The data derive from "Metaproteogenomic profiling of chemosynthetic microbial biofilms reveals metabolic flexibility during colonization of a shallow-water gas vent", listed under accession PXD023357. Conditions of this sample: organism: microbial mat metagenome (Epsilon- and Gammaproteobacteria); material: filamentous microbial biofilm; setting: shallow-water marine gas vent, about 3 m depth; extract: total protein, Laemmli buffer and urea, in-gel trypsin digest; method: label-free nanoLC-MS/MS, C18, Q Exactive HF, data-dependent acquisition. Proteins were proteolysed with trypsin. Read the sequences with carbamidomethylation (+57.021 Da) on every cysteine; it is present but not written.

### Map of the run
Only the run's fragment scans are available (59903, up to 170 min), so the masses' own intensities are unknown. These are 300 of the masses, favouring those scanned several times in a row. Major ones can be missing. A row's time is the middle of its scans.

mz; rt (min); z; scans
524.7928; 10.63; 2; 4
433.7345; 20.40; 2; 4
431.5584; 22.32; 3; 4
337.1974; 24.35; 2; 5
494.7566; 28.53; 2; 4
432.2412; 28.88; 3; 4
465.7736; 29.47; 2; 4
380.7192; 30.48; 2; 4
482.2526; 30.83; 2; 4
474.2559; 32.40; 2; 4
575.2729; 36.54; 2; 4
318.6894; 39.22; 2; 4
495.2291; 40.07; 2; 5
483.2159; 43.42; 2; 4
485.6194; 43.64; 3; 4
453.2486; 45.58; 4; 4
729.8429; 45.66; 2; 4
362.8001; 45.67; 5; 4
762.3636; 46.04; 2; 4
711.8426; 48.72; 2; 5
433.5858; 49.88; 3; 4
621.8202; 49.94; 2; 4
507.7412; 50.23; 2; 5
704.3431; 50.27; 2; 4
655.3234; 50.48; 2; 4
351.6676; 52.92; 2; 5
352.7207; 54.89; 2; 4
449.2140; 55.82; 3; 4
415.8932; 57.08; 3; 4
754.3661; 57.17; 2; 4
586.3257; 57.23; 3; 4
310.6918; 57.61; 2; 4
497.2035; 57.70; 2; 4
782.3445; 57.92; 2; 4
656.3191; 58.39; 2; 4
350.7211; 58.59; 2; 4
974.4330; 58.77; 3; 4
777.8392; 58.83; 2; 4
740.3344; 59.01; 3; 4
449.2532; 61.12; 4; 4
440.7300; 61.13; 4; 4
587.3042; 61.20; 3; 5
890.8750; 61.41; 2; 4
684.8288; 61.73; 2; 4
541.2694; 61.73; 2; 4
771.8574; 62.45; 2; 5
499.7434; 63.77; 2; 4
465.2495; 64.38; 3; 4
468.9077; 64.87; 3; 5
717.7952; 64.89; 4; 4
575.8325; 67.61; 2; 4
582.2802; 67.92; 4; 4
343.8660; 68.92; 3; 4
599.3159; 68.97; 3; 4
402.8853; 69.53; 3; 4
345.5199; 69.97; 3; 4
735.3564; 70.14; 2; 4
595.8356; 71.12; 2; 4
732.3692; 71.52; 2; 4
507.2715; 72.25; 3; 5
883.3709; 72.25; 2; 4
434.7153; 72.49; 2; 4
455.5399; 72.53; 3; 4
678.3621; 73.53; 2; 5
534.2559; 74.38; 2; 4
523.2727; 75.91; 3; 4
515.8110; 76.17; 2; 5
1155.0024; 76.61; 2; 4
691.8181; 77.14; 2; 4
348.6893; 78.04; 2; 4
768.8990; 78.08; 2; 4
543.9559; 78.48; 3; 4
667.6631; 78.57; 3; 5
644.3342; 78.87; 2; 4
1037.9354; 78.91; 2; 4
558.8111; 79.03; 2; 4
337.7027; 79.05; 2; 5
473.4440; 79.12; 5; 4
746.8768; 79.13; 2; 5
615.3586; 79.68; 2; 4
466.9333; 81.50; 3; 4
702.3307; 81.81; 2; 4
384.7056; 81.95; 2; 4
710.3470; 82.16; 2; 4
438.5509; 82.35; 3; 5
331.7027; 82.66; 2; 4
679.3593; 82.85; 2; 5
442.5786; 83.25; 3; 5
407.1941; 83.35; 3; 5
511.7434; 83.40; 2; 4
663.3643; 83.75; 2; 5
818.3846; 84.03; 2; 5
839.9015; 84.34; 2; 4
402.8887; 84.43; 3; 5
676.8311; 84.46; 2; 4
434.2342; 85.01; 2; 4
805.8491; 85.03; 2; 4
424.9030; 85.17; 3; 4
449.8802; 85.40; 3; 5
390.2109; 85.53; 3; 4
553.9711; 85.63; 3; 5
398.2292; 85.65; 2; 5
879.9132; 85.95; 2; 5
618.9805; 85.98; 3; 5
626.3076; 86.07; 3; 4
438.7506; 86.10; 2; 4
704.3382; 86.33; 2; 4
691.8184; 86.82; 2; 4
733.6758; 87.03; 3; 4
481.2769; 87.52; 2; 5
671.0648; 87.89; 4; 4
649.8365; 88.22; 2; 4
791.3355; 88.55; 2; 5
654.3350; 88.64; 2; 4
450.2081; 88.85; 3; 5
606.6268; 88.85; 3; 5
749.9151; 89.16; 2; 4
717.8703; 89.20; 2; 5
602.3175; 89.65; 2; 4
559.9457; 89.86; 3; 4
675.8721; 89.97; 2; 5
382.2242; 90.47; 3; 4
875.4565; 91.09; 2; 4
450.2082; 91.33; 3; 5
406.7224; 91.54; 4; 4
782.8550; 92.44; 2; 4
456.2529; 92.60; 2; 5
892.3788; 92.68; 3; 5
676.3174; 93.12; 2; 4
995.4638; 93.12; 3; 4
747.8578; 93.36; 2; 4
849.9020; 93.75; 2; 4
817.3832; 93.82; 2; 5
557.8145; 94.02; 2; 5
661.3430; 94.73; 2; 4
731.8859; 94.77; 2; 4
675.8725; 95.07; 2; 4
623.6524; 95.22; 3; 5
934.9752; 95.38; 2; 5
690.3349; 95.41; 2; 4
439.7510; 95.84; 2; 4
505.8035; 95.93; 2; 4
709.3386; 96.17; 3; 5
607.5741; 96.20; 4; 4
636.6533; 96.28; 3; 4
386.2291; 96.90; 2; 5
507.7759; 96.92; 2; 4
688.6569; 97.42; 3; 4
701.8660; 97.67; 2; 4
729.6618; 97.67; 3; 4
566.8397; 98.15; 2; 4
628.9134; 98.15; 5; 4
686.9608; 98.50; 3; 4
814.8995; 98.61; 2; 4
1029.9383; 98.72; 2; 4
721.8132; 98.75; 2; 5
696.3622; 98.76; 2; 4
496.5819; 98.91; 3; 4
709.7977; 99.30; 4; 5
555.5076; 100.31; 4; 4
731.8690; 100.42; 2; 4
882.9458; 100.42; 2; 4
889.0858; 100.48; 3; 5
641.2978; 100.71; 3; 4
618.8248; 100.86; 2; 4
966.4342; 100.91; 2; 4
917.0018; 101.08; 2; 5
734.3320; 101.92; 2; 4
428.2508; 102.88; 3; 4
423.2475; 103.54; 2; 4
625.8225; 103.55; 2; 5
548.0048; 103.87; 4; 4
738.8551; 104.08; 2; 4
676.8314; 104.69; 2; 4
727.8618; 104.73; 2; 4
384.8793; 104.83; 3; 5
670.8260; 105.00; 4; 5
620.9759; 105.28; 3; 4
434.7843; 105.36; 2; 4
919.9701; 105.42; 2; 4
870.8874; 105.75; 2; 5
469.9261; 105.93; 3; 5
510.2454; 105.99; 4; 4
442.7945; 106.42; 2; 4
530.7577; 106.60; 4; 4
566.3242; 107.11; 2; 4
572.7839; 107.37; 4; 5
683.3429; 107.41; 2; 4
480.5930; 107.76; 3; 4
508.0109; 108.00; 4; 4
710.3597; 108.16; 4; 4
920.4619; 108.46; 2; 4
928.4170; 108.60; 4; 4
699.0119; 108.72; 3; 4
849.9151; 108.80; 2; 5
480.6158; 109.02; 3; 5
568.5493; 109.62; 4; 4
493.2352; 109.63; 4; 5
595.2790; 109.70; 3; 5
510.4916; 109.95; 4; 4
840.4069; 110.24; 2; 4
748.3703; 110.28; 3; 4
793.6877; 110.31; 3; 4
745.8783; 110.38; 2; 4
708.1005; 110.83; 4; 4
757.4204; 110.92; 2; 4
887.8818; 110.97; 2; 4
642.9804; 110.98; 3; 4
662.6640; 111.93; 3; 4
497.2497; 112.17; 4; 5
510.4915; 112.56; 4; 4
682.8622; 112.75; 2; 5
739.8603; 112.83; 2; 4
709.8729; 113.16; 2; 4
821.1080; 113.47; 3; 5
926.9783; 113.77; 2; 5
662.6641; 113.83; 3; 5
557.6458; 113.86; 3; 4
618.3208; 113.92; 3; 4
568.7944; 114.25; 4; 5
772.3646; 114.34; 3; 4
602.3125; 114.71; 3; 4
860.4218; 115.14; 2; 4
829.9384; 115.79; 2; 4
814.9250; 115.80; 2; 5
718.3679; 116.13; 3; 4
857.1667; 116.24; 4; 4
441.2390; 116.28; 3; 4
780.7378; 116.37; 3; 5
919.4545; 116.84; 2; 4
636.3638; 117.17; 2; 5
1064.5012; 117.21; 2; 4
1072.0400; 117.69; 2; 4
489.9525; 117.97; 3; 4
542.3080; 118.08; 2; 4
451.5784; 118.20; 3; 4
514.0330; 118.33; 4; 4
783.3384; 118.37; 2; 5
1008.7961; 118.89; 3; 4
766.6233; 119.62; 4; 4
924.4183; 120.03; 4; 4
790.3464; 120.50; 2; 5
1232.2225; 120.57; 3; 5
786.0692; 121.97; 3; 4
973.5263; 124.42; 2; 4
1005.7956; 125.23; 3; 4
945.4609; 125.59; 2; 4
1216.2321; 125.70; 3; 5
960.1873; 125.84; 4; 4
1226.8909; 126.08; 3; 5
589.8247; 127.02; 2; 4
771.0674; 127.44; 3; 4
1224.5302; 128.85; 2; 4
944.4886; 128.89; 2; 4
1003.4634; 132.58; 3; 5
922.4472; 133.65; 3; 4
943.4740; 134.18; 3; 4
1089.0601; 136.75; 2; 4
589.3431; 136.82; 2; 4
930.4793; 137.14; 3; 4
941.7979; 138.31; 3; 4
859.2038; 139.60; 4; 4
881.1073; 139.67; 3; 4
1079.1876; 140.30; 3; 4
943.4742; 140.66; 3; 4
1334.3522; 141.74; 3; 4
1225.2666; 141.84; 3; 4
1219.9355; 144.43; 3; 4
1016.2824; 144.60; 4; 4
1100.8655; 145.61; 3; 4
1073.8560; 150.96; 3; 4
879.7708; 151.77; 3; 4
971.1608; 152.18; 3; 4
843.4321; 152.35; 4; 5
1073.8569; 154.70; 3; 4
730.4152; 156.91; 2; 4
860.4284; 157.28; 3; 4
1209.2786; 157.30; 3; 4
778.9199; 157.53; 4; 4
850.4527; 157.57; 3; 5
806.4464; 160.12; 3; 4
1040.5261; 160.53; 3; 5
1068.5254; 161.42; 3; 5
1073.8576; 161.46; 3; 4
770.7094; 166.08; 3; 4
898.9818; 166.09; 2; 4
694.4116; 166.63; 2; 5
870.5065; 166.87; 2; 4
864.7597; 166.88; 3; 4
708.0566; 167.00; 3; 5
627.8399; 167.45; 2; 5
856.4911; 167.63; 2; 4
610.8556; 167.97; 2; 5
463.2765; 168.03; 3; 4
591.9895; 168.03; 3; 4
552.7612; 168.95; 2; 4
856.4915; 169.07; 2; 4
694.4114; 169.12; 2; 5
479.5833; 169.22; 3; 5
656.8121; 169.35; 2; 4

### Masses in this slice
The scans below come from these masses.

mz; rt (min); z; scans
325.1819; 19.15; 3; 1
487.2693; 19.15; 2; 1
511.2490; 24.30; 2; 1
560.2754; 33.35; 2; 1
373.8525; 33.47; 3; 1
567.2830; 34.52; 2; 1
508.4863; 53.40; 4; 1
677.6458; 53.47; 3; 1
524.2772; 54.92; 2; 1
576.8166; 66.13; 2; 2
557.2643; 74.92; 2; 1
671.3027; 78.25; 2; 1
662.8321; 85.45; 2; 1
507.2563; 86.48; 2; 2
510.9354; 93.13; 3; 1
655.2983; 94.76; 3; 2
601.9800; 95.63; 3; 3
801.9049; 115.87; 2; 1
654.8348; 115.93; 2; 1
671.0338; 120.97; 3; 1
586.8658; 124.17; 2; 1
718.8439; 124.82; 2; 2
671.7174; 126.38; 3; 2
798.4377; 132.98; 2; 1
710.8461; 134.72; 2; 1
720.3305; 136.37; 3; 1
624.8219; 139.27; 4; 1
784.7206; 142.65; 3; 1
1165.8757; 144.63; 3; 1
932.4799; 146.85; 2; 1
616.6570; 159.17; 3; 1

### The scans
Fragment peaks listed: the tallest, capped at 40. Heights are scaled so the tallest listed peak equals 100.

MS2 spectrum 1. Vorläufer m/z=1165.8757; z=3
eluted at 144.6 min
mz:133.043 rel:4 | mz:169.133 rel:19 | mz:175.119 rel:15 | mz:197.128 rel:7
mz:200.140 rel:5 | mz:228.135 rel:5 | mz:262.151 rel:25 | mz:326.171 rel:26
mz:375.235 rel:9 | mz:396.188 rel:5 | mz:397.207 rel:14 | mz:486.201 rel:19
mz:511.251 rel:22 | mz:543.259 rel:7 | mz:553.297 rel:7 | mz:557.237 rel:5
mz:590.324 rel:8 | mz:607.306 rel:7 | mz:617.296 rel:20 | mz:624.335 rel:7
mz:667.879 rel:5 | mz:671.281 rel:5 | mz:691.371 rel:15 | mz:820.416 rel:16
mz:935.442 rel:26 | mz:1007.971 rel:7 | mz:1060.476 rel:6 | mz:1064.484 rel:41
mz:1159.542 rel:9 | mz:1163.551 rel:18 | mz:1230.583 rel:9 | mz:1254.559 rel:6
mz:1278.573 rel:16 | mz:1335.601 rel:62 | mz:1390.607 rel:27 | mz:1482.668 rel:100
Matched peaks: 175.119 = y1, 262.151 = y2, 375.235 = y3, 590.324 = y5, 691.371 = y6, 820.416 = y7, 935.442 = y8, 1064.484 = y9, 1163.551 = y10, 1278.573 = y11, 1335.601 = y12, 1482.668 = y13, 617.296 = b6, 1060.476 = b10, 1159.542 = b11, 1230.583 = b12, 1390.607 = b13, 553.297 = b6-CH4SO, 169.133 = int(PV-CO), 197.128 = int(PV), 200.140 = int(NI-CO), 228.135 = int(NI), 326.171 = int(PVE), 397.207 = int(PVEA), 486.201 = int(CPVE), 511.251 = int(PVEAN), 543.259 = int(PSCVV), 624.335 = int(PVEANI), 133.043 = immonium C(cam)
Suggested sequence: IEGGLM(ox)PSCVVACPVEANIFGDVEDETSQISR - 99%

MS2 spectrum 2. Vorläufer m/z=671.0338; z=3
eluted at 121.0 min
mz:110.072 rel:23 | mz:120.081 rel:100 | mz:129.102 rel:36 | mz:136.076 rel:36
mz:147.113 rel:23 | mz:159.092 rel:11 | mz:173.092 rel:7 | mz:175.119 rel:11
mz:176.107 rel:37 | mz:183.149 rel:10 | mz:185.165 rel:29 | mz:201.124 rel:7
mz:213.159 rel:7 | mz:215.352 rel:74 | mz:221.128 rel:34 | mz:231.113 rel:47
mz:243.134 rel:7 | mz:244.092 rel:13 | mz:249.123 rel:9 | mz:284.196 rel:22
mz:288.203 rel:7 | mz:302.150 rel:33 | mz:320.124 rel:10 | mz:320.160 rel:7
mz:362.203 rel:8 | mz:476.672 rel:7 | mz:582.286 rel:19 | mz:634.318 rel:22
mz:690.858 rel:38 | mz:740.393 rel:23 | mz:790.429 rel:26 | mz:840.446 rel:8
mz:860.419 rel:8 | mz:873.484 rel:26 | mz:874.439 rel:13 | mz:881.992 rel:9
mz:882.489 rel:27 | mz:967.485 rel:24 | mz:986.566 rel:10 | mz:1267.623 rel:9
Matched peaks: 147.113 = y1, 362.203 = y4, 582.286 = y6, 967.485 = y10, 1267.623 = y13, 634.318 = y13^2, 690.858 = y14^2, 740.393 = y15^2, 881.992 = y18^2, 249.123 = b2, 320.160 = b3, 129.102 = y1-H2O, 173.092 = y4-NH3^2, 231.113 = b2-H2O, 302.150 = b3-H2O, 221.128 = a2, 185.165 = int(LV-CO), 213.159 = int(LV), 284.196 = int(ALV), 120.081 = immonium F, 136.076 = immonium Y
Suggested sequence: FTALVVIGDKNGTIGYGTGK - 90%

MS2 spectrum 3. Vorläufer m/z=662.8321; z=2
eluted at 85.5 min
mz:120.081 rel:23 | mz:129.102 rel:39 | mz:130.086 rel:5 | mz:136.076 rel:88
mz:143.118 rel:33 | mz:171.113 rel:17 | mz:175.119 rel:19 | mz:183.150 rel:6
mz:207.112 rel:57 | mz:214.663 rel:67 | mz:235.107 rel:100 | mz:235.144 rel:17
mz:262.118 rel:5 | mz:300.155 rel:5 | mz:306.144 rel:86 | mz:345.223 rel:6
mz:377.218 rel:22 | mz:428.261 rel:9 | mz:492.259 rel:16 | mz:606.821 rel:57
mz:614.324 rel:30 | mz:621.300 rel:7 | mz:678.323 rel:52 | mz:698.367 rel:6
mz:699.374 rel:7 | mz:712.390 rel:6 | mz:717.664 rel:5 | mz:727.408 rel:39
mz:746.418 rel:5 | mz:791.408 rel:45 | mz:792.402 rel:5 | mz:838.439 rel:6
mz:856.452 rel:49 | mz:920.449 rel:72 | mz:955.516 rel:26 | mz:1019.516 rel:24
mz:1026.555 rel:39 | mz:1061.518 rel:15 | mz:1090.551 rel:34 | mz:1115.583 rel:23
Matched peaks: 175.119 = y1, 345.223 = y3, 492.259 = y4, 621.300 = y5, 678.323 = y6, 791.408 = y7, 920.449 = y8, 1019.516 = y9, 1090.551 = y10, 235.107 = b2, 306.144 = b3, 428.261 = y4-CH4SO, 614.324 = y6-CH4SO, 727.408 = y7-CH4SO, 856.452 = y8-CH4SO, 955.516 = y9-CH4SO, 1026.555 = y10-CH4SO, 207.112 = a2, 143.118 = int(AV-CO), 171.113 = int(AV), 300.155 = int(AVE), 136.076 = immonium Y
Suggested sequence: YAAVELGEM(ox)GIR - 99%

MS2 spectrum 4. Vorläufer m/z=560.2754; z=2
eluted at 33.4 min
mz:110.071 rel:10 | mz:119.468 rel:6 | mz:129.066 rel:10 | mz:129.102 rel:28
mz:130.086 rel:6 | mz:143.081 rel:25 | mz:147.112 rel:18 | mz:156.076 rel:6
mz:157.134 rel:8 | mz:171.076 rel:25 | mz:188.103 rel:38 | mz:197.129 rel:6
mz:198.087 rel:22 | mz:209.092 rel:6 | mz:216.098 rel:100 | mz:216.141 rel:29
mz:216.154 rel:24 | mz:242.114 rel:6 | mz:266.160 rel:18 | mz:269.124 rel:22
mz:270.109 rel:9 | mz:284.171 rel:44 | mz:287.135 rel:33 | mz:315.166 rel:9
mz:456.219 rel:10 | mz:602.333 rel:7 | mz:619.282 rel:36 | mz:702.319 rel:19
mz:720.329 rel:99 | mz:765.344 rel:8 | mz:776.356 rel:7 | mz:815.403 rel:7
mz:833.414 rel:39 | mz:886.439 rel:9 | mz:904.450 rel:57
Matched peaks: 147.112 = y1, 284.171 = y2, 456.219 = y4, 619.282 = y5, 720.329 = y6, 833.414 = y7, 904.450 = y8, 216.098 = b2, 287.135 = b3, 129.102 = y1-H2O, 130.086 = y1-NH3, 266.160 = y2-H2O, 702.319 = y6-H2O, 815.403 = y7-H2O, 886.439 = y8-H2O, 198.087 = b2-H2O, 269.124 = b3-H2O, 270.109 = b3-NH3, 188.103 = a2, 110.071 = immonium H
Suggested sequence: NTAITYGDHK - 99%

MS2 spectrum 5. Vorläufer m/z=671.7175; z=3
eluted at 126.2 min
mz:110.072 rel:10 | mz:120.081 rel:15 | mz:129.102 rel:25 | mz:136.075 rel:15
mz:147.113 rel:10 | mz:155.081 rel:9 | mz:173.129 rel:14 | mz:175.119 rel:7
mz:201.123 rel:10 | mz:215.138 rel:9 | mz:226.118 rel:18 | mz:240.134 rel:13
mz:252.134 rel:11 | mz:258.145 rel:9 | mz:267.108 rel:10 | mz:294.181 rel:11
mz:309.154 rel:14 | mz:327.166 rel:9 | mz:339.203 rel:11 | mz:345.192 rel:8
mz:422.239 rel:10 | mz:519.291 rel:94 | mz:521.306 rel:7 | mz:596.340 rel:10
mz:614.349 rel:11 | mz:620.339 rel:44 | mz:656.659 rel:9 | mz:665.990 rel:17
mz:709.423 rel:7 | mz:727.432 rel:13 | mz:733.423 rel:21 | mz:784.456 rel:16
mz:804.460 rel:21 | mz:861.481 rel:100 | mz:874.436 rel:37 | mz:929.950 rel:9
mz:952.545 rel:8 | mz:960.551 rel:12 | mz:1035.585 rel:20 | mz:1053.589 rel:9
Matched peaks: 147.113 = y1, 294.181 = y2, 422.239 = y4, 519.291 = y5, 620.339 = y6, 733.423 = y7, 804.460 = y8, 861.481 = y9, 960.551 = y10, 258.145 = b2, 614.349 = b6, 727.432 = b7, 784.456 = b8, 952.545 = b10, 1053.589 = b11, 129.102 = y1-H2O, 240.134 = b2-H2O, 596.340 = b6-H2O, 709.423 = b7-H2O, 1035.585 = b11-H2O, 155.081 = int(GP), 173.129 = int(VT-CO), 201.123 = int(VT), 215.138 = int(IT), 226.118 = int(GPA), 327.166 = int(GPAT), 339.203 = int(IGPA), 120.081 = immonium F
Suggested sequence: EKGVTVIGPATVGAITPGAFK - 99%

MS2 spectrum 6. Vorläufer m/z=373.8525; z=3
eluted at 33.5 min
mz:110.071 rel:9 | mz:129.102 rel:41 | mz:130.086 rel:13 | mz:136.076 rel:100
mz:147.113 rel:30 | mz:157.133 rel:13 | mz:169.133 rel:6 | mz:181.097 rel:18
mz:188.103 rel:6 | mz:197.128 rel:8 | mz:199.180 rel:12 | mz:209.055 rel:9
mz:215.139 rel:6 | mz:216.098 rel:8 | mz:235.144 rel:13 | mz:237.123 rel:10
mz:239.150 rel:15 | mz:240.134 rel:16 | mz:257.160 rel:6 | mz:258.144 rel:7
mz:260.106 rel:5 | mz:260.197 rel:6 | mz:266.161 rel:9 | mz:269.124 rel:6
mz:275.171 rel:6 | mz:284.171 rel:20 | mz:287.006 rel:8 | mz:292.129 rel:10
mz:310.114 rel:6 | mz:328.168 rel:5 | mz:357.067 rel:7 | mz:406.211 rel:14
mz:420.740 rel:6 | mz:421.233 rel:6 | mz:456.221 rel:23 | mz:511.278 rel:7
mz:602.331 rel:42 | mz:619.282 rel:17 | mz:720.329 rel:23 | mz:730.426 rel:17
The same neutral mass as scan 4, at another charge and at about the same time. Recurring here: that scan's b2, y1, y2, y4, y5 and y6.
Matched peaks: 147.113 = y1, 284.171 = y2, 456.221 = y4, 619.282 = y5, 720.329 = y6, 216.098 = b2, 129.102 = y1-H2O, 130.086 = y1-NH3, 266.161 = y2-H2O, 269.124 = b3-H2O, 188.103 = a2, 197.128 = int(IT-H2O), 215.139 = int(IT), 310.114 = int(GDH), 110.071 = immonium H, 136.076 = immonium Y
Suggested sequence: NTAITYGDHK - 99%

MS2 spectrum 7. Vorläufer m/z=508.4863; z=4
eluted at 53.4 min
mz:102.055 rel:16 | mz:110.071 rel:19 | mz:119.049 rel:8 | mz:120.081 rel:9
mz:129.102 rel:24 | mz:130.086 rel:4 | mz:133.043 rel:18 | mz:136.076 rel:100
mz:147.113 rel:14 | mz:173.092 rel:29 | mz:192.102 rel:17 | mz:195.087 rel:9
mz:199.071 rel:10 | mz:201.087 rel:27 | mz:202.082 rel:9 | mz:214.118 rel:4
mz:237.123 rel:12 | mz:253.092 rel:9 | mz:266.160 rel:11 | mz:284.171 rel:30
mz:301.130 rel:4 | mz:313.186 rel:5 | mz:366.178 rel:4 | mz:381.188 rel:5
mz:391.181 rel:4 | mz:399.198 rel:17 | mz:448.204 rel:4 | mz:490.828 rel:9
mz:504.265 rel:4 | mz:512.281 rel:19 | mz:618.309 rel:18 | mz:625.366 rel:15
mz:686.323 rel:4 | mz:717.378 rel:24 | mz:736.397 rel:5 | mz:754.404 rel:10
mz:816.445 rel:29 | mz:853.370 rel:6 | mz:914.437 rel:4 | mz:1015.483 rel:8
Matched peaks: 147.113 = y1, 284.171 = y2, 399.198 = y3, 512.281 = y4, 625.366 = y5, 313.186 = y5^2, 754.404 = y6, 914.437 = y7, 1015.483 = y8, 686.323 = b6, 129.102 = y1-H2O, 130.086 = y1-NH3, 266.160 = y2-H2O, 381.188 = y3-H2O, 736.397 = y6-H2O, 237.123 = a2, 195.087 = int(GH), 202.082 = int(NS), 214.118 = int(VN), 253.092 = int(DH), 366.178 = int(IDH), 102.055 = immonium E, 110.071 = immonium H, 133.043 = immonium C(cam), 136.076 = immonium Y
Suggested sequence: YTGHQVNSETCELIDHK - 99%

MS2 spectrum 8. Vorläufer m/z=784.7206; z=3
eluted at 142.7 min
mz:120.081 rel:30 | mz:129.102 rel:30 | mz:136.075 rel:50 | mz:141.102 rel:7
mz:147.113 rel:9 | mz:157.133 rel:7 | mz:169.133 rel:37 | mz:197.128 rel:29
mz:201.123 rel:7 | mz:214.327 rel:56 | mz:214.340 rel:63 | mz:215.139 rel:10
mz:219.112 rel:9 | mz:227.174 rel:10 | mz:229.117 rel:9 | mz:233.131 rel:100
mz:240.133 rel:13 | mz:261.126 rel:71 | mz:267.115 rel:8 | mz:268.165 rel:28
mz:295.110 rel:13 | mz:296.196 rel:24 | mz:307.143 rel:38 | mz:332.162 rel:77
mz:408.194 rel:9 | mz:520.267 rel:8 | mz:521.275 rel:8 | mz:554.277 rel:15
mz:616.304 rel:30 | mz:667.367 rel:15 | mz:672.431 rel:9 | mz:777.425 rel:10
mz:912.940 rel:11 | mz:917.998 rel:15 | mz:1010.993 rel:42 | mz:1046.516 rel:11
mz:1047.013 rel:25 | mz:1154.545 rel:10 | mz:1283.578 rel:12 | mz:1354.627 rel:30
Matched peaks: 147.113 = y1, 307.143 = y2, 521.275 = y4, 777.425 = y7, 520.267 = y9^2, 1154.545 = y10, 1283.578 = y11, 1354.627 = y12, 912.940 = y16^2, 1010.993 = y18^2, 1046.516 = y19^2, 261.126 = b2, 332.162 = b3, 129.102 = y1-H2O, 197.128 = b2-CH4SO, 268.165 = b3-CH4SO, 233.131 = a2, 201.123 = int(VE-CO), 215.139 = int(TI), 229.117 = int(VE), 296.196 = int(PVV), 554.277 = int(PVVEE), 667.367 = int(PVVEEL), 120.081 = immonium F, 1047.013 = y19^2 iso1
Suggested sequence: M(ox)IAPVVEELAEDFDGKATICK - 99%

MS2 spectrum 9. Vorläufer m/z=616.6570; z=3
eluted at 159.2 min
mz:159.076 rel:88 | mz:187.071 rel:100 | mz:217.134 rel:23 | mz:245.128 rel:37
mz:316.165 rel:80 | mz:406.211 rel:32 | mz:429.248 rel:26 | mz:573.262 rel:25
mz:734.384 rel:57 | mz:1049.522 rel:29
Matched peaks: 406.211 = y3, 734.384 = y6, 1049.522 = y9, 187.071 = b2, 573.262 = b6, 159.076 = a2, 217.134 = int(PF-CO), 245.128 = int(PF), 316.165 = int(APF), 429.248 = int(PFAI)
Suggested sequence: DAAPFAILDSINTIMQK - 90%

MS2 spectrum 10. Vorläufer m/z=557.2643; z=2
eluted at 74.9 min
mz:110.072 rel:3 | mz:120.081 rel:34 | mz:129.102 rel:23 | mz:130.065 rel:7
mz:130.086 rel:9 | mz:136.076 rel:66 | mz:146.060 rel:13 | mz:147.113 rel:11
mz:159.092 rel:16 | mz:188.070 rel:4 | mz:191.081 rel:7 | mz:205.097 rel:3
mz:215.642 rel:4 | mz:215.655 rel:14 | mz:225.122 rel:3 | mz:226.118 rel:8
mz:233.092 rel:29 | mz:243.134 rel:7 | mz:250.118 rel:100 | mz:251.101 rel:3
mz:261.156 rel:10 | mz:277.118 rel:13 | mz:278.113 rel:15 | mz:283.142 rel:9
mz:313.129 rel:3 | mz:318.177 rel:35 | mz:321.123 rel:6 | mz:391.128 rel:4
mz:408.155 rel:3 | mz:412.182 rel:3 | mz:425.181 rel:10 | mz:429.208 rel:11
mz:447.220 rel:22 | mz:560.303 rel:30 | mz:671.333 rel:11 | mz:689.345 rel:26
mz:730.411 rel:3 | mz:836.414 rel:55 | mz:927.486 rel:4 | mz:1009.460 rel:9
Matched peaks: 147.113 = y1, 261.156 = y2, 318.177 = y3, 447.220 = y4, 560.303 = y5, 689.345 = y6, 836.414 = y7, 278.113 = b2, 425.181 = b3, 129.102 = y1-H2O, 130.086 = y1-NH3, 429.208 = y4-H2O, 671.333 = y6-H2O, 408.155 = b3-NH3, 250.118 = a2, 225.122 = int(EI-H2O), 243.134 = int(EI), 277.118 = int(FE), 120.081 = immonium F, 136.076 = immonium Y
Suggested sequence: NYFEIEGNK - 99%

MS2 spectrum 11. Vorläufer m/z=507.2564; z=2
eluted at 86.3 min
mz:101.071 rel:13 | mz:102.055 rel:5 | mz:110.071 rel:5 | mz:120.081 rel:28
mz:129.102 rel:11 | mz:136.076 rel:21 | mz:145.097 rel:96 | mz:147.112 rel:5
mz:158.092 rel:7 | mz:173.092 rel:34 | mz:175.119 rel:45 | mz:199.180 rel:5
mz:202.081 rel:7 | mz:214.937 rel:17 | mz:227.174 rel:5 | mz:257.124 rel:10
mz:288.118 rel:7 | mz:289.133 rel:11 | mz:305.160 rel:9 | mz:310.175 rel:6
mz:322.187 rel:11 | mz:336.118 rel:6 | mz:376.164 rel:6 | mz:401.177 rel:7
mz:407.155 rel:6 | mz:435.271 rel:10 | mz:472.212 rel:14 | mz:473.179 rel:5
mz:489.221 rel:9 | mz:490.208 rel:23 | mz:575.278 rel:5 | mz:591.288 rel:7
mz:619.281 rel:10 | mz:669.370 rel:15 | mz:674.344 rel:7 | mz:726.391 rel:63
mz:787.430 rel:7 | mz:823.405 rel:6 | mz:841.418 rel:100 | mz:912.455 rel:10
Matched peaks: 175.119 = y1, 322.187 = y2, 435.271 = y3, 669.370 = y5, 726.391 = y6, 841.418 = y7, 912.455 = y8, 173.092 = b2, 288.118 = b3, 158.092 = y1-NH3, 305.160 = y2-NH3, 823.405 = y7-H2O, 145.097 = a2, 336.118 = int(DGY), 407.155 = int(ADGY), 120.081 = immonium F, 136.076 = immonium Y
Suggested sequence: TADGYAIFR - 99%

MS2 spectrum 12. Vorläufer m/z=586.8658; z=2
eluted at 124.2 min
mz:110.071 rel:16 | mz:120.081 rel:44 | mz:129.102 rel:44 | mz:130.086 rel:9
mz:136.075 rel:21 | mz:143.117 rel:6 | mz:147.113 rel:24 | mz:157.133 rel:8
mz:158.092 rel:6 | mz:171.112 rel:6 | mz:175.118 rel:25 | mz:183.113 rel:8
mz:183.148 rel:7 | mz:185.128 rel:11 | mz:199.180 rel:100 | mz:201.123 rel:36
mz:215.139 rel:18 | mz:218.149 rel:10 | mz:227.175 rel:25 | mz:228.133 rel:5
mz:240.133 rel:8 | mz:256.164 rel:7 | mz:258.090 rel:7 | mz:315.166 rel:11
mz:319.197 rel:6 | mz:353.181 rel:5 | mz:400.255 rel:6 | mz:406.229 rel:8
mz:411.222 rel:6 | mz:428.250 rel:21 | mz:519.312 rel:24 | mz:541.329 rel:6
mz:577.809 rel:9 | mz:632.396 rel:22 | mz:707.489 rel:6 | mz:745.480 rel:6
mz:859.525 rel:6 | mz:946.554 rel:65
Matched peaks: 147.113 = y1, 218.149 = y2, 319.197 = y3, 406.229 = y4, 519.312 = y5, 632.396 = y6, 745.480 = y7, 859.525 = y8, 946.554 = y9, 227.175 = b2, 428.250 = b4, 541.329 = b5, 129.102 = y1-H2O, 130.086 = y1-NH3, 201.123 = y2-NH3, 411.222 = b4-NH3, 199.180 = a2, 400.255 = a4, 228.133 = int(NL), 315.166 = int(ISN)
Suggested sequence: LISNLLLSTAK - 99%

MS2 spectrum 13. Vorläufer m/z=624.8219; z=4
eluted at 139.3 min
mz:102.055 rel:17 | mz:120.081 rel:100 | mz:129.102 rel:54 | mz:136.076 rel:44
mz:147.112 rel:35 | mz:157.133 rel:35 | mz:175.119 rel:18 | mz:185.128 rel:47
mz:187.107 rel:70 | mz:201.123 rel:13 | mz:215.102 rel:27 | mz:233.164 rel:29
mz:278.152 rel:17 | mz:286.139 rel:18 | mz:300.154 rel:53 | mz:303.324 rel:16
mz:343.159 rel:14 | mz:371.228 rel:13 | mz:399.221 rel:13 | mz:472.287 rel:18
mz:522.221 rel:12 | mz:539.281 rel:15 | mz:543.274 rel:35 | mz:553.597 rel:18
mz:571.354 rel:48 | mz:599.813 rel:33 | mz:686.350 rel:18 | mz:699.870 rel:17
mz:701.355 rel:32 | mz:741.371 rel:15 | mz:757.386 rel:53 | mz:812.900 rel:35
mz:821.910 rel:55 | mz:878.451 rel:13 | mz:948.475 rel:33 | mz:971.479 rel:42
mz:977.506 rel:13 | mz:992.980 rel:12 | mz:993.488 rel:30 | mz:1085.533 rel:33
Matched peaks: 147.112 = y1, 278.152 = y2, 522.221 = y4, 878.451 = y15^2, 992.980 = y17^2, 185.128 = b2, 300.154 = b3, 399.221 = b4, 741.371 = b7, 129.102 = y1-H2O, 157.133 = a2, 371.228 = a4, 286.139 = int(ADV), 343.159 = int(LDN), 102.055 = immonium E
Suggested sequence: IADVLDNVEDAELHAKIKDEMK - 90%

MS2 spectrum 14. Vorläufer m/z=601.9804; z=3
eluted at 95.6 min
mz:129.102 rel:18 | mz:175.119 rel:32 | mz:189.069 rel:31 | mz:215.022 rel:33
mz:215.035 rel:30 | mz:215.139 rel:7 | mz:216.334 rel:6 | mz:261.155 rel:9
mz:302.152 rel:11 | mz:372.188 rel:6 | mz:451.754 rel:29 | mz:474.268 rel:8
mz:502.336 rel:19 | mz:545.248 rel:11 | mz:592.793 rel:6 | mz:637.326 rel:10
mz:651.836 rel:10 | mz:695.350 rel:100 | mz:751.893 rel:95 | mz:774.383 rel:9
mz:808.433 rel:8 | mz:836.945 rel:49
Matched peaks: 175.119 = y1, 502.336 = y4, 451.754 = y7^2, 651.836 = y11^2, 695.350 = y12^2, 751.893 = y13^2, 808.433 = y14^2, 836.945 = y15^2, 189.069 = b2, 302.152 = b3, 592.793 = y10-NH3^2, 215.139 = int(TI)
Suggested sequence: MGIISTSPDREDTIIR - 99%

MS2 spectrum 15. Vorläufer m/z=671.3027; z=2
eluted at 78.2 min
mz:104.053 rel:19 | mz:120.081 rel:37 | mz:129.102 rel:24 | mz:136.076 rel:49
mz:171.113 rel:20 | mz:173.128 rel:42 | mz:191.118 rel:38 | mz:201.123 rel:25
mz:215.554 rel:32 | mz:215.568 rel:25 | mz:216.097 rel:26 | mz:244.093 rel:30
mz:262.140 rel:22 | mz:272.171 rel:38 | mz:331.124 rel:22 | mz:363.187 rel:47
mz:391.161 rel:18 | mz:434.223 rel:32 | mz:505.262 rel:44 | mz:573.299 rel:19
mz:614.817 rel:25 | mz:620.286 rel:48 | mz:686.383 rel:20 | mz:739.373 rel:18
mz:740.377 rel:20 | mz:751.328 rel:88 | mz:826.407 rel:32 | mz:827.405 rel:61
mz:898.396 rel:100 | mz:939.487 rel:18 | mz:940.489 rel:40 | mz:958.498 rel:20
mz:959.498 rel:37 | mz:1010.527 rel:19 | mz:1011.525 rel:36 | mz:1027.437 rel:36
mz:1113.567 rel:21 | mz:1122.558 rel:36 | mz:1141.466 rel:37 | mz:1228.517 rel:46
Matched peaks: 262.140 = y2, 363.187 = y3, 434.223 = y4, 505.262 = y5, 620.286 = y6, 751.328 = y7, 898.396 = y8, 1027.437 = y9, 1228.517 = y11, 201.123 = b2, 129.102 = y1-H2O, 173.128 = a2, 216.097 = int(NE-CO), 244.093 = int(NE), 331.124 = int(SNE), 391.161 = int(NEF), 104.053 = immonium M, 120.081 = immonium F
Suggested sequence: LSNEFMDAATDK - 99%

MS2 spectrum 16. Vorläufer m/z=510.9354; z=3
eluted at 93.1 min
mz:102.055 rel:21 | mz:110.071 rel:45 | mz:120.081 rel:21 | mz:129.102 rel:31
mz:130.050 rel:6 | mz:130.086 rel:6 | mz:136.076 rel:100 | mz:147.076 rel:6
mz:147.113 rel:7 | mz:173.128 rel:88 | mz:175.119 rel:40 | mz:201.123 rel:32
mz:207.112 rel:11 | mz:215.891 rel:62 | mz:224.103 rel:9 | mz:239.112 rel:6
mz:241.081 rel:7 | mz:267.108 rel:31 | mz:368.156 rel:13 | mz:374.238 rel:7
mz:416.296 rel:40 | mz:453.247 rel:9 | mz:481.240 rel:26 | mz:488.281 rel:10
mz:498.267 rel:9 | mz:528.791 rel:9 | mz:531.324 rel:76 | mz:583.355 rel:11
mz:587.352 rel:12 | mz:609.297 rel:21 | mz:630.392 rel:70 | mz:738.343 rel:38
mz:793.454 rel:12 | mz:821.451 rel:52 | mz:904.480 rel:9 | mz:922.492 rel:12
Matched peaks: 175.119 = y1, 416.296 = y3, 531.324 = y4, 630.392 = y5, 793.454 = y6, 922.492 = y7, 267.108 = b2, 368.156 = b3, 481.240 = b4, 609.297 = b5, 738.343 = b6, 904.480 = y7-H2O, 239.112 = a2, 453.247 = a4, 102.055 = immonium E, 110.071 = immonium H, 136.076 = immonium Y
Suggested sequence: HETLQEYVDKLR - 99%

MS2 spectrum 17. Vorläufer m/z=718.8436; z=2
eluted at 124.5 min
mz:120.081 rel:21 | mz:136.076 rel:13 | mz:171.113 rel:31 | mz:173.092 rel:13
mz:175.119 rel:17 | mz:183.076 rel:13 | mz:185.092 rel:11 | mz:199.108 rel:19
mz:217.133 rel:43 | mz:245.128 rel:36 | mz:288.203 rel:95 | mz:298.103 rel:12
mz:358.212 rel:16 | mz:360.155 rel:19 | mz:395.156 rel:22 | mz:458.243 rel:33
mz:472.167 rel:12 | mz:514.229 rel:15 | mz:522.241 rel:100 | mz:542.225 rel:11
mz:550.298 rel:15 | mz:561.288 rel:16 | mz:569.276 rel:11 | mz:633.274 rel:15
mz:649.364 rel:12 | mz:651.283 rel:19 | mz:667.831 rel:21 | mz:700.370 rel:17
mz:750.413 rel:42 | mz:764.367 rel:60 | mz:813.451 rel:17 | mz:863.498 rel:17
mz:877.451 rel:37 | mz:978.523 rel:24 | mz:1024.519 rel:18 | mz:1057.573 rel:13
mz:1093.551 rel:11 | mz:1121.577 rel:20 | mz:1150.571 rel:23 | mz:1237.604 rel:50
Matched peaks: 522.241 = y4, 651.283 = y5, 764.367 = y6, 877.451 = y7, 1024.519 = y8, 1121.577 = y9, 561.288 = y9^2, 458.243 = y4-CH4SO, 633.274 = y5-H2O, 700.370 = y6-CH4SO, 813.451 = y7-CH4SO, 1057.573 = y9-CH4SO, 183.076 = b2-H2O, 298.103 = b3-H2O, 395.156 = b4-H2O, 542.225 = b5-H2O, 173.092 = a2, 358.212 = int(PFI), 360.155 = int(DPF), 120.081 = immonium F
Suggested sequence: EADPFILEPMM(ox)K - 50% or EADPFILEPM(ox)MK - 50%
These differ only in where the modification sits.
Looks chimeric with: TPSGDDITVFDLR, charge 2, m/z 718.36; its peaks: 175.119 = y1, 199.108 = b2, 288.203 = y2, 550.298 = y4, 649.364 = y5, 750.413 = y6, 863.498 = y7, 978.523 = y8, 1093.551 = y9, 1150.571 = y10, 1237.604 = y11

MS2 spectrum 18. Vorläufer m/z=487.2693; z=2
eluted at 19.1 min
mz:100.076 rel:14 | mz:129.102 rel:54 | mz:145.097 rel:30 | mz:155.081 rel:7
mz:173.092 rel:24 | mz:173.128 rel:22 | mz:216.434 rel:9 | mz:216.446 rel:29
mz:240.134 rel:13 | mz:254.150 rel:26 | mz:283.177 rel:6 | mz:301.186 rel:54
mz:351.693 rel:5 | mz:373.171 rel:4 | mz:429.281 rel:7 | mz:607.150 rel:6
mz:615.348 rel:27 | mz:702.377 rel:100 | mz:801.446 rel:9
Matched peaks: 301.186 = y3, 429.281 = y4, 615.348 = y6, 702.377 = y7, 351.693 = y7^2, 801.446 = y8, 173.092 = b2, 129.102 = y1-H2O, 283.177 = y3-H2O, 155.081 = b2-H2O, 254.150 = b3-H2O, 145.097 = a2, 373.171 = int(VSGE)
Suggested sequence: ATVSGEKPGK - 99%

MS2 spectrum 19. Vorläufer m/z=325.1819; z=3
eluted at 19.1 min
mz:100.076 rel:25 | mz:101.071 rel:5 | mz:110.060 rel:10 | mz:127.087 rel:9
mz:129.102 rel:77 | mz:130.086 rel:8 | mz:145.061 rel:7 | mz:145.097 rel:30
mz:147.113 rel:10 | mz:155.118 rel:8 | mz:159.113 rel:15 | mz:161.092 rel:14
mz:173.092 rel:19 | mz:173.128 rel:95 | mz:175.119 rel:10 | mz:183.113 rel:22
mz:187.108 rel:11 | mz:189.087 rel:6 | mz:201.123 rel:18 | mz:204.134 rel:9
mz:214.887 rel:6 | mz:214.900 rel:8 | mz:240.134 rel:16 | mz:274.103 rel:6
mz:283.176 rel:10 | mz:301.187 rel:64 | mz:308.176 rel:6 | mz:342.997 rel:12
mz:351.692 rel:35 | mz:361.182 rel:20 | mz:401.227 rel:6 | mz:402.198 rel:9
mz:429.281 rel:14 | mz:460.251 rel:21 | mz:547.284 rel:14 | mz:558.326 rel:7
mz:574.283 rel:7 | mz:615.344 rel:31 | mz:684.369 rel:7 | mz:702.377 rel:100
The same neutral mass as scan 18, at another charge and at about the same time. Shared peaks include that scan's b2, y3, y4, y6, y7 and y7^2.
Matched peaks: 147.113 = y1, 204.134 = y2, 301.187 = y3, 429.281 = y4, 558.326 = y5, 615.344 = y6, 308.176 = y6^2, 702.377 = y7, 351.692 = y7^2, 401.227 = y8^2, 173.092 = b2, 129.102 = y1-H2O, 130.086 = y1-NH3, 187.108 = y2-NH3, 283.176 = y3-H2O, 684.369 = y7-H2O, 145.097 = a2, 145.061 = int(SG), 173.128 = int(TV-CO), 183.113 = int(TV-H2O), 201.123 = int(TV), 274.103 = int(SGE), 402.198 = int(SGEK)
Suggested sequence: ATVSGEKPGK - 99%

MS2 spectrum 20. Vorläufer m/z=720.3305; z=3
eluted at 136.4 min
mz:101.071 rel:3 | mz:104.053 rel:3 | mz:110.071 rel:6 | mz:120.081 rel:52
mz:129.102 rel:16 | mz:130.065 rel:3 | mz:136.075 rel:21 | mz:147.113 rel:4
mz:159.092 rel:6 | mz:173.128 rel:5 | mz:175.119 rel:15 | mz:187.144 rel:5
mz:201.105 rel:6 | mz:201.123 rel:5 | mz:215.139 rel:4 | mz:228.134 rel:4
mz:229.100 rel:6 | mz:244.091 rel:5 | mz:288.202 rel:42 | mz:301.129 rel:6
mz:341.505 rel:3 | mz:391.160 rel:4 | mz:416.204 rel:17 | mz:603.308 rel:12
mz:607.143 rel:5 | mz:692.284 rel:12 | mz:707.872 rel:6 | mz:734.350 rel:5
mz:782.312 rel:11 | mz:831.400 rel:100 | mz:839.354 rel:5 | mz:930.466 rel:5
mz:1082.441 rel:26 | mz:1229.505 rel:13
Matched peaks: 175.119 = y1, 288.202 = y2, 603.308 = y5, 734.350 = y6, 831.400 = y7, 416.204 = y7^2, 930.466 = y8, 301.129 = b2, 692.284 = b5, 839.354 = b6, 1082.441 = b8, 1229.505 = b9, 201.105 = int(PM-CO), 229.100 = int(PM), 244.091 = int(QD), 391.160 = int(FQD), 782.312 = int(PMYFQD), 101.071 = immonium Q, 104.053 = immonium M, 110.071 = immonium H, 120.081 = immonium F, 136.075 = immonium Y
Suggested sequence: YHPMYFQDFVPMEADIR - 99%

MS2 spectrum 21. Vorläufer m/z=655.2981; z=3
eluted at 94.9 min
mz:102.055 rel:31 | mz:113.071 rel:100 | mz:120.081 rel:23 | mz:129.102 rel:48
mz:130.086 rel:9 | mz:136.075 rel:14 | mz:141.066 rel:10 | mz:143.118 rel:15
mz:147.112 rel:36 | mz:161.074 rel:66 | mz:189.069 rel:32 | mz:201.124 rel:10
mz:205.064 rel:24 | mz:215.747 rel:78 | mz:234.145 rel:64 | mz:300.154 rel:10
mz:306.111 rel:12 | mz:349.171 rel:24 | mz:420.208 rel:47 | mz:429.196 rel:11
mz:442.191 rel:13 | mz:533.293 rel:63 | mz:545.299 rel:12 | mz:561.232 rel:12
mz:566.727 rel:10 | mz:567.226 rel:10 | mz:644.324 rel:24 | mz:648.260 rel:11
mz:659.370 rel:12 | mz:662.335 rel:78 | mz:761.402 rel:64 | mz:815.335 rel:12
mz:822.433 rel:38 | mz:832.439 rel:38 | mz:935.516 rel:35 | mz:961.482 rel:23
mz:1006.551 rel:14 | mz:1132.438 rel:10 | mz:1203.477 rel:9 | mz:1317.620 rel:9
Matched peaks: 147.112 = y1, 234.145 = y2, 349.171 = y3, 420.208 = y4, 533.293 = y5, 662.335 = y6, 761.402 = y7, 832.439 = y8, 961.482 = y9, 189.069 = b2, 561.232 = b5, 648.260 = b6, 1132.438 = b10, 566.727 = b10^2, 1203.477 = b11, 129.102 = y1-H2O, 130.086 = y1-NH3, 644.324 = y6-H2O, 161.074 = a2, 300.154 = int(EAV), 429.196 = int(EEAV), 102.055 = immonium E, 567.226 = b10^2 iso1
Suggested sequence: GMEDKSPEEEAVELADSK - 99%

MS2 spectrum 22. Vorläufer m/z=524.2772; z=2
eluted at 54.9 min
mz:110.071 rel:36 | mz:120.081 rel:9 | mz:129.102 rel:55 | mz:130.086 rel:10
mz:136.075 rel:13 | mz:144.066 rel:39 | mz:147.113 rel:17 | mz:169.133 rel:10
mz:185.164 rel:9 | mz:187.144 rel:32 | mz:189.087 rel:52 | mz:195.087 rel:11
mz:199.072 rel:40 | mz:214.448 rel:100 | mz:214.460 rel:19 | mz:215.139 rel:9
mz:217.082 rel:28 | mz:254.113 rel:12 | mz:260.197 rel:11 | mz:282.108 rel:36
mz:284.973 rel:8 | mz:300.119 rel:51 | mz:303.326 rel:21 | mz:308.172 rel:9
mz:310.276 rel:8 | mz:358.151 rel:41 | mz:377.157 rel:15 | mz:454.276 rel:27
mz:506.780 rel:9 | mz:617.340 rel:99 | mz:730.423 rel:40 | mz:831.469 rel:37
Matched peaks: no assignments
Suggested sequence: not identified

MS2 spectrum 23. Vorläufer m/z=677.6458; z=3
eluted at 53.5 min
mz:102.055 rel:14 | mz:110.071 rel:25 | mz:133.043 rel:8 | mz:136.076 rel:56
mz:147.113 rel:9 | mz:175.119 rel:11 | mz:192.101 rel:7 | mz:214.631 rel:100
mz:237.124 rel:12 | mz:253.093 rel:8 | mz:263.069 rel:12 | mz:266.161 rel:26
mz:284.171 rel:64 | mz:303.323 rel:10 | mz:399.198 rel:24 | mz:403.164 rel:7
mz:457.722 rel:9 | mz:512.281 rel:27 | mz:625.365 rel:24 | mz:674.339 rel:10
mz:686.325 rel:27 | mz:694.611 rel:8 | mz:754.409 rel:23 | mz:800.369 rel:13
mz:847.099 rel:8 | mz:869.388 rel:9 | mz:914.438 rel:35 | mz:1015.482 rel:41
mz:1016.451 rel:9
The same neutral mass as scan 7, at another charge and at about the same time. The peaks in common include scan 7's y1, y2, y3, y4, y5, y6, y7 and y8.
Matched peaks: 147.113 = y1, 284.171 = y2, 399.198 = y3, 512.281 = y4, 625.365 = y5, 754.409 = y6, 914.438 = y7, 457.722 = y7^2, 1015.482 = y8, 686.325 = b6, 800.369 = b7, 266.161 = y2-H2O, 869.388 = b8-H2O, 237.124 = a2, 253.093 = int(DH), 403.164 = int(CEL), 102.055 = immonium E, 110.071 = immonium H, 133.043 = immonium C(cam), 136.076 = immonium Y
Suggested sequence: YTGHQVNSETCELIDHK - 99%

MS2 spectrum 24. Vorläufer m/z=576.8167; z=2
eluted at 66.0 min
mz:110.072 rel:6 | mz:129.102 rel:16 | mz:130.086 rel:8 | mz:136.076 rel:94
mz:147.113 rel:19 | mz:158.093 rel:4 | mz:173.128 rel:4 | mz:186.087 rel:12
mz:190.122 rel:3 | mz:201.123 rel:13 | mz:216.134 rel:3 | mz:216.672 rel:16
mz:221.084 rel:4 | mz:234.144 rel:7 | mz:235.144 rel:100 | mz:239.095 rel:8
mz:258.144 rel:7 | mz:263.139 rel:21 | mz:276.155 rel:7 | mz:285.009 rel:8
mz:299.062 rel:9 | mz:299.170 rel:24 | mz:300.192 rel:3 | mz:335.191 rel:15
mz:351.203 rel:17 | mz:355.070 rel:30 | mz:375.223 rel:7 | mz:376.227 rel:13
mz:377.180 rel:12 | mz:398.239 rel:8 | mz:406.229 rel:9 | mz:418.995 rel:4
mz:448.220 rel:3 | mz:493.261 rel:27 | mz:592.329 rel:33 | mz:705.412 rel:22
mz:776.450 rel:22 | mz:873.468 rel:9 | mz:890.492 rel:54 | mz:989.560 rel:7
Matched peaks: 147.113 = y1, 234.144 = y2, 335.191 = y3, 406.229 = y4, 493.261 = y5, 592.329 = y6, 705.412 = y7, 776.450 = y8, 890.492 = y9, 989.560 = y10, 263.139 = b2, 377.180 = b3, 448.220 = b4, 129.102 = y1-H2O, 130.086 = y1-NH3, 216.134 = y2-H2O, 873.468 = y9-NH3, 235.144 = a2, 158.093 = int(NA-CO), 186.087 = int(NA), 258.144 = int(VSA), 299.170 = int(NAL), 300.192 = int(LVS), 398.239 = int(VNAL), 136.076 = immonium Y
Suggested sequence: YVNALVSATSK - 99%

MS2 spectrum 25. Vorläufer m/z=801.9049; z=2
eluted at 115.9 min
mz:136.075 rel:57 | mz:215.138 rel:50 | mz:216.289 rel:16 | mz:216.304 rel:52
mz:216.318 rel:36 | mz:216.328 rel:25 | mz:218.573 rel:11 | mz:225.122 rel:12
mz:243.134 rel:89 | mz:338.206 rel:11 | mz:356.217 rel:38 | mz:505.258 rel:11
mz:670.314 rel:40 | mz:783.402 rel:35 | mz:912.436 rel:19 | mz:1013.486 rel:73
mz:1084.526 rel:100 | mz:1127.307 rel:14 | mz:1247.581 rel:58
Matched peaks: 670.314 = y6, 783.402 = y7, 912.436 = y8, 1013.486 = y9, 1084.526 = y10, 1247.581 = y11, 243.134 = b2, 356.217 = b3, 225.122 = b2-H2O, 338.206 = b3-H2O, 215.138 = a2, 136.075 = immonium Y
Suggested sequence: ELLYATELSTSGYR - 99%

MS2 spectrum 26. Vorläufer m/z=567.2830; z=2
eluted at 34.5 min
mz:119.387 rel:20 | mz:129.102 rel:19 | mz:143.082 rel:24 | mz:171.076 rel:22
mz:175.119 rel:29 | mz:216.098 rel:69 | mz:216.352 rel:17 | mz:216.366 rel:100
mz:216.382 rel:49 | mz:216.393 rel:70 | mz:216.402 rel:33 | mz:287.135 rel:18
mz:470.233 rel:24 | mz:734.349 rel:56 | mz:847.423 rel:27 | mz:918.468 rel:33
Matched peaks: no assignments
Suggested sequence: unknown

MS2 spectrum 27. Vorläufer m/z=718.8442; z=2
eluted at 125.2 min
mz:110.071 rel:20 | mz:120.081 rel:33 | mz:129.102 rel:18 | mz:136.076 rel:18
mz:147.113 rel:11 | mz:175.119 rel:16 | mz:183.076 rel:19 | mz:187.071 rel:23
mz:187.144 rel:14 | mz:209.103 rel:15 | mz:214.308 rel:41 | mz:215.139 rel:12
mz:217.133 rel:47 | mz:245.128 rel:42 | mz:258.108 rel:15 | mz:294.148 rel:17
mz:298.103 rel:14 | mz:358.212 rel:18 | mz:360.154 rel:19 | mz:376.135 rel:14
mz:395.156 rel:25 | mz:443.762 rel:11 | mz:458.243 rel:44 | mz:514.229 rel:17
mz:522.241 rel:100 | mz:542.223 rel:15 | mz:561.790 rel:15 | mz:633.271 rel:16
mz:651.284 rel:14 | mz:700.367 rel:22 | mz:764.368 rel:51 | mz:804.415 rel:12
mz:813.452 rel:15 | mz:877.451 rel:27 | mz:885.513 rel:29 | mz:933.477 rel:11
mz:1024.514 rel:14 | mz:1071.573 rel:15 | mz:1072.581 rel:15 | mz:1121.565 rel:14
Matched peaks: 147.113 = y1, 294.148 = y2, 522.241 = y4, 651.284 = y5, 764.368 = y6, 877.451 = y7, 1024.514 = y8, 1121.565 = y9, 129.102 = y1-H2O, 458.243 = y4-CH4SO, 633.271 = y5-H2O, 700.367 = y6-CH4SO, 813.452 = y7-CH4SO, 183.076 = b2-H2O, 298.103 = b3-H2O, 395.156 = b4-H2O, 542.223 = b5-H2O, 187.071 = int(AD), 217.133 = int(PF-CO), 245.128 = int(PF), 358.212 = int(PFI), 360.154 = int(DPF), 376.135 = int(PMM(ox)), 120.081 = immonium F
Suggested sequence: EADPFILEPMM(ox)K - 90% or EADPFILEPM(ox)MK - 5%
These differ only in where the modification sits.

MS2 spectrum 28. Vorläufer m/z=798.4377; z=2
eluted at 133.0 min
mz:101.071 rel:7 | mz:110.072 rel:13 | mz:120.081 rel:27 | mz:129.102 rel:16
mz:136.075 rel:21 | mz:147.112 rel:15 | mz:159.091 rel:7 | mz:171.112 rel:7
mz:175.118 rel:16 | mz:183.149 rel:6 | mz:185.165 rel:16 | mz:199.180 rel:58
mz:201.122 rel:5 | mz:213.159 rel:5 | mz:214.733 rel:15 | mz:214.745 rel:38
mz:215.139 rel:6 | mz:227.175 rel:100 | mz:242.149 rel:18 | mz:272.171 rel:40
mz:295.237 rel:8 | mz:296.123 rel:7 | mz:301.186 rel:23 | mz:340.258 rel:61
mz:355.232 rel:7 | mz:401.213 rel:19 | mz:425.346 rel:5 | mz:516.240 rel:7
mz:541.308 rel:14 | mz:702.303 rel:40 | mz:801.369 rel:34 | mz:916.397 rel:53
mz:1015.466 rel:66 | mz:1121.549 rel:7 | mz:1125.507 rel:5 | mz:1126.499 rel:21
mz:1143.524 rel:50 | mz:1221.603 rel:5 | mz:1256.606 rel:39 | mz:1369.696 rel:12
Matched peaks: 175.118 = y1, 272.171 = y2, 401.213 = y3, 516.240 = y4, 702.303 = y6, 801.369 = y7, 916.397 = y8, 1015.466 = y9, 1143.524 = y10, 1256.606 = y11, 1369.696 = y12, 227.175 = b2, 340.258 = b3, 1125.507 = y10-H2O, 1126.499 = y10-NH3, 199.180 = a2, 242.149 = int(LQ), 355.232 = int(LLQ), 101.071 = immonium Q
Suggested sequence: LLLLQVDVGEDEPR - 99%

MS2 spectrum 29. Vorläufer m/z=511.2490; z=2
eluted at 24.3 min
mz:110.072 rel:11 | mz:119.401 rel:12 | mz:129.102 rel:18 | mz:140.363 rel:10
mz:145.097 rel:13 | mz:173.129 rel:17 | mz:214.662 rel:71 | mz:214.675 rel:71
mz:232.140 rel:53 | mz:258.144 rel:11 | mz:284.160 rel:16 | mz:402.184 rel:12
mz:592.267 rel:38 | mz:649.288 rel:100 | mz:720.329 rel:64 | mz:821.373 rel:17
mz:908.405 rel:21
Matched peaks: 232.140 = y2, 592.267 = y6, 649.288 = y7, 720.329 = y8, 821.373 = y9, 908.405 = y10, 402.184 = y9-H2O^2, 284.160 = b3-H2O, 173.129 = a2
Suggested sequence: LSTAGGTSDGR - 99%

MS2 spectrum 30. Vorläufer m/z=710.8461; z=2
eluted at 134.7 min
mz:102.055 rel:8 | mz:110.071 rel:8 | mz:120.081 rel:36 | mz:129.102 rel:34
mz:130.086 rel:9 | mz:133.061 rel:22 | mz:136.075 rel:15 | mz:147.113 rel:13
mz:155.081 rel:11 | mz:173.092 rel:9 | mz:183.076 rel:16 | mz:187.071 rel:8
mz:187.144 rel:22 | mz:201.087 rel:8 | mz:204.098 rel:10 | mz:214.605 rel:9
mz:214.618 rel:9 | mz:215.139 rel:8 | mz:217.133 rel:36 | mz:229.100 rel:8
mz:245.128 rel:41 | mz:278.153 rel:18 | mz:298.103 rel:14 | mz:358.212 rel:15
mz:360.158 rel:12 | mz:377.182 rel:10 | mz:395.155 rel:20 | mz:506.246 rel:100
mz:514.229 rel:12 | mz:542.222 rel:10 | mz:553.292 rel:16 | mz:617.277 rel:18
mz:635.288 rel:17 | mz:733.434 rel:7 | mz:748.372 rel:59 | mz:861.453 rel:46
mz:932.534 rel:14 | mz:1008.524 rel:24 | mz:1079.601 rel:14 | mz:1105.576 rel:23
Against scan 27, the neutral mass is about 16.00 Da lighter. Recurring here: that scan's y1. Moved by the same mass: scan 27's y2 to 278.153, y4 to 506.246, y5 to 635.288, y6 to 748.372, y7 to 861.453.
Matched peaks: 147.113 = y1, 278.153 = y2, 506.246 = y4, 635.288 = y5, 748.372 = y6, 861.453 = y7, 1008.524 = y8, 1105.576 = y9, 553.292 = y9^2, 201.087 = b2, 129.102 = y1-H2O, 130.086 = y1-NH3, 617.277 = y5-H2O, 183.076 = b2-H2O, 298.103 = b3-H2O, 395.155 = b4-H2O, 542.222 = b5-H2O, 102.055 = a1, 173.092 = a2, 187.071 = int(AD), 217.133 = int(PF-CO), 229.100 = int(PM), 245.128 = int(PF), 358.212 = int(PFI), 120.081 = immonium F
Suggested sequence: EADPFILEPMMK - 99%

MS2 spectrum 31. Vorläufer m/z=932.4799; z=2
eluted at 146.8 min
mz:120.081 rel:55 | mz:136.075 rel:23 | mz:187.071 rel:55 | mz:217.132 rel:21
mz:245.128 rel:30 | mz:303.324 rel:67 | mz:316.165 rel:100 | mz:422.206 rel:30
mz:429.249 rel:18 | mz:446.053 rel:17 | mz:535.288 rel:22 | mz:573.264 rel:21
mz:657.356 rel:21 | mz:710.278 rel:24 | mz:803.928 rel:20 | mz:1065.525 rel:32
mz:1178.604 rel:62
Relative to scan 9, the neutral mass is about 16.00 Da heavier. The peaks in common include scan 9's b2 and b6. Shifted by that mass: scan 9's y3 to 422.206, y9 to 1065.525.
Matched peaks: 422.206 = y3, 535.288 = y4, 1065.525 = y9, 1178.604 = y10, 803.928 = y14^2, 187.071 = b2, 573.264 = b6, 217.132 = int(PF-CO), 245.128 = int(PF), 316.165 = int(APF), 429.249 = int(PFAI), 657.356 = int(PFAILD), 120.081 = immonium F
Suggested sequence: DAAPFAILDSINTIM(ox)QK - 90%

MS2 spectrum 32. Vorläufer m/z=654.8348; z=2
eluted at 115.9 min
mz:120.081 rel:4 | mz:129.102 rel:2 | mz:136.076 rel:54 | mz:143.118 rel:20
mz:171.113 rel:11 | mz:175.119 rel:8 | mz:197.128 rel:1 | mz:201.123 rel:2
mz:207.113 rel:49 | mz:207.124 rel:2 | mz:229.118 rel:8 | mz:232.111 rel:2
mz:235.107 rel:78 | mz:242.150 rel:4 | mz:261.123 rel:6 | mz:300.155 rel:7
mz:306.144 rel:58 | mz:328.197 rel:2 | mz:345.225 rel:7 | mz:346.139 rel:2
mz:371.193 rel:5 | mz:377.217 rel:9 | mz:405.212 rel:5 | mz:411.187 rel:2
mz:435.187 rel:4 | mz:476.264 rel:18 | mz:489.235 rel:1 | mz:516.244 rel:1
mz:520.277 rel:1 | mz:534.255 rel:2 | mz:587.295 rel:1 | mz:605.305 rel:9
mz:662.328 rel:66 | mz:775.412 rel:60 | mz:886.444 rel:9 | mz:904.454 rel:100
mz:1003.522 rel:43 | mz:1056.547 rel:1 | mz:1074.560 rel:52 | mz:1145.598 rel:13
Against scan 3, the neutral mass is about 15.99 Da lighter. Recurring here: scan 3's b2, b3, y1 and y3. Moved by the same mass: scan 3's y4 to 476.264, y5 to 605.305, y6 to 662.328, y7 to 775.412, y8 to 904.454.
Matched peaks: 175.119 = y1, 345.225 = y3, 476.264 = y4, 605.305 = y5, 662.328 = y6, 775.412 = y7, 904.454 = y8, 1003.522 = y9, 1074.560 = y10, 1145.598 = y11, 235.107 = b2, 306.144 = b3, 405.212 = b4, 534.255 = b5, 328.197 = y3-NH3, 587.295 = y5-H2O, 886.444 = y8-H2O, 1056.547 = y10-H2O, 516.244 = b5-H2O, 207.113 = a2, 377.217 = a4, 143.118 = int(AV-CO), 171.113 = int(AV), 201.123 = int(VE-CO), 229.118 = int(VE), 242.150 = int(AAV), 300.155 = int(AVE), 371.193 = int(AAVE), 136.076 = immonium Y
Suggested sequence: YAAVELGEMGIR - 99%

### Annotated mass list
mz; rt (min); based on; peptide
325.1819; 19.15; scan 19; ATVSGEKPGK
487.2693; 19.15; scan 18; ATVSGEKPGK
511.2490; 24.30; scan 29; LSTAGGTSDGR
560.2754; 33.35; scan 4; NTAITYGDHK
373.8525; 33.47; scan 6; NTAITYGDHK
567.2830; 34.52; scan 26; not assigned
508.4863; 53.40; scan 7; YTGHQVNSETCELIDHK
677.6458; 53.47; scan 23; YTGHQVNSETCELIDHK
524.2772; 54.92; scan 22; not assigned
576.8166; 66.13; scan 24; YVNALVSATSK
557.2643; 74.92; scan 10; NYFEIEGNK
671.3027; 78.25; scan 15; LSNEFMDAATDK
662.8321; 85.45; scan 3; YAAVELGEM(ox)GIR
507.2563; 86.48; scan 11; TADGYAIFR
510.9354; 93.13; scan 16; HETLQEYVDKLR
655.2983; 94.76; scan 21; GMEDKSPEEEAVELADSK
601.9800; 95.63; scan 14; MGIISTSPDREDTIIR
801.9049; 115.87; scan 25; ELLYATELSTSGYR
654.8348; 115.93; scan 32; YAAVELGEMGIR
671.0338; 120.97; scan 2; FTALVVIGDKNGTIGYGTGK
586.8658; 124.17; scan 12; LISNLLLSTAK
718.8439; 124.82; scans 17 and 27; EADPFILEPMM(ox)K (site uncertain)
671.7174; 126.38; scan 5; EKGVTVIGPATVGAITPGAFK
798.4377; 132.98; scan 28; LLLLQVDVGEDEPR
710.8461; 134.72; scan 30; EADPFILEPMMK
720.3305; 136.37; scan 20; YHPMYFQDFVPMEADIR
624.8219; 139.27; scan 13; IADVLDNVEDAELHAKIKDEMK
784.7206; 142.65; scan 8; M(ox)IAPVVEELAEDFDGKATICK
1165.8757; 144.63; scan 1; IEGGLM(ox)PSCVVACPVEANIFGDVEDETSQISR
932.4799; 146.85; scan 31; DAAPFAILDSINTIM(ox)QK
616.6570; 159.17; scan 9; DAAPFAILDSINTIMQK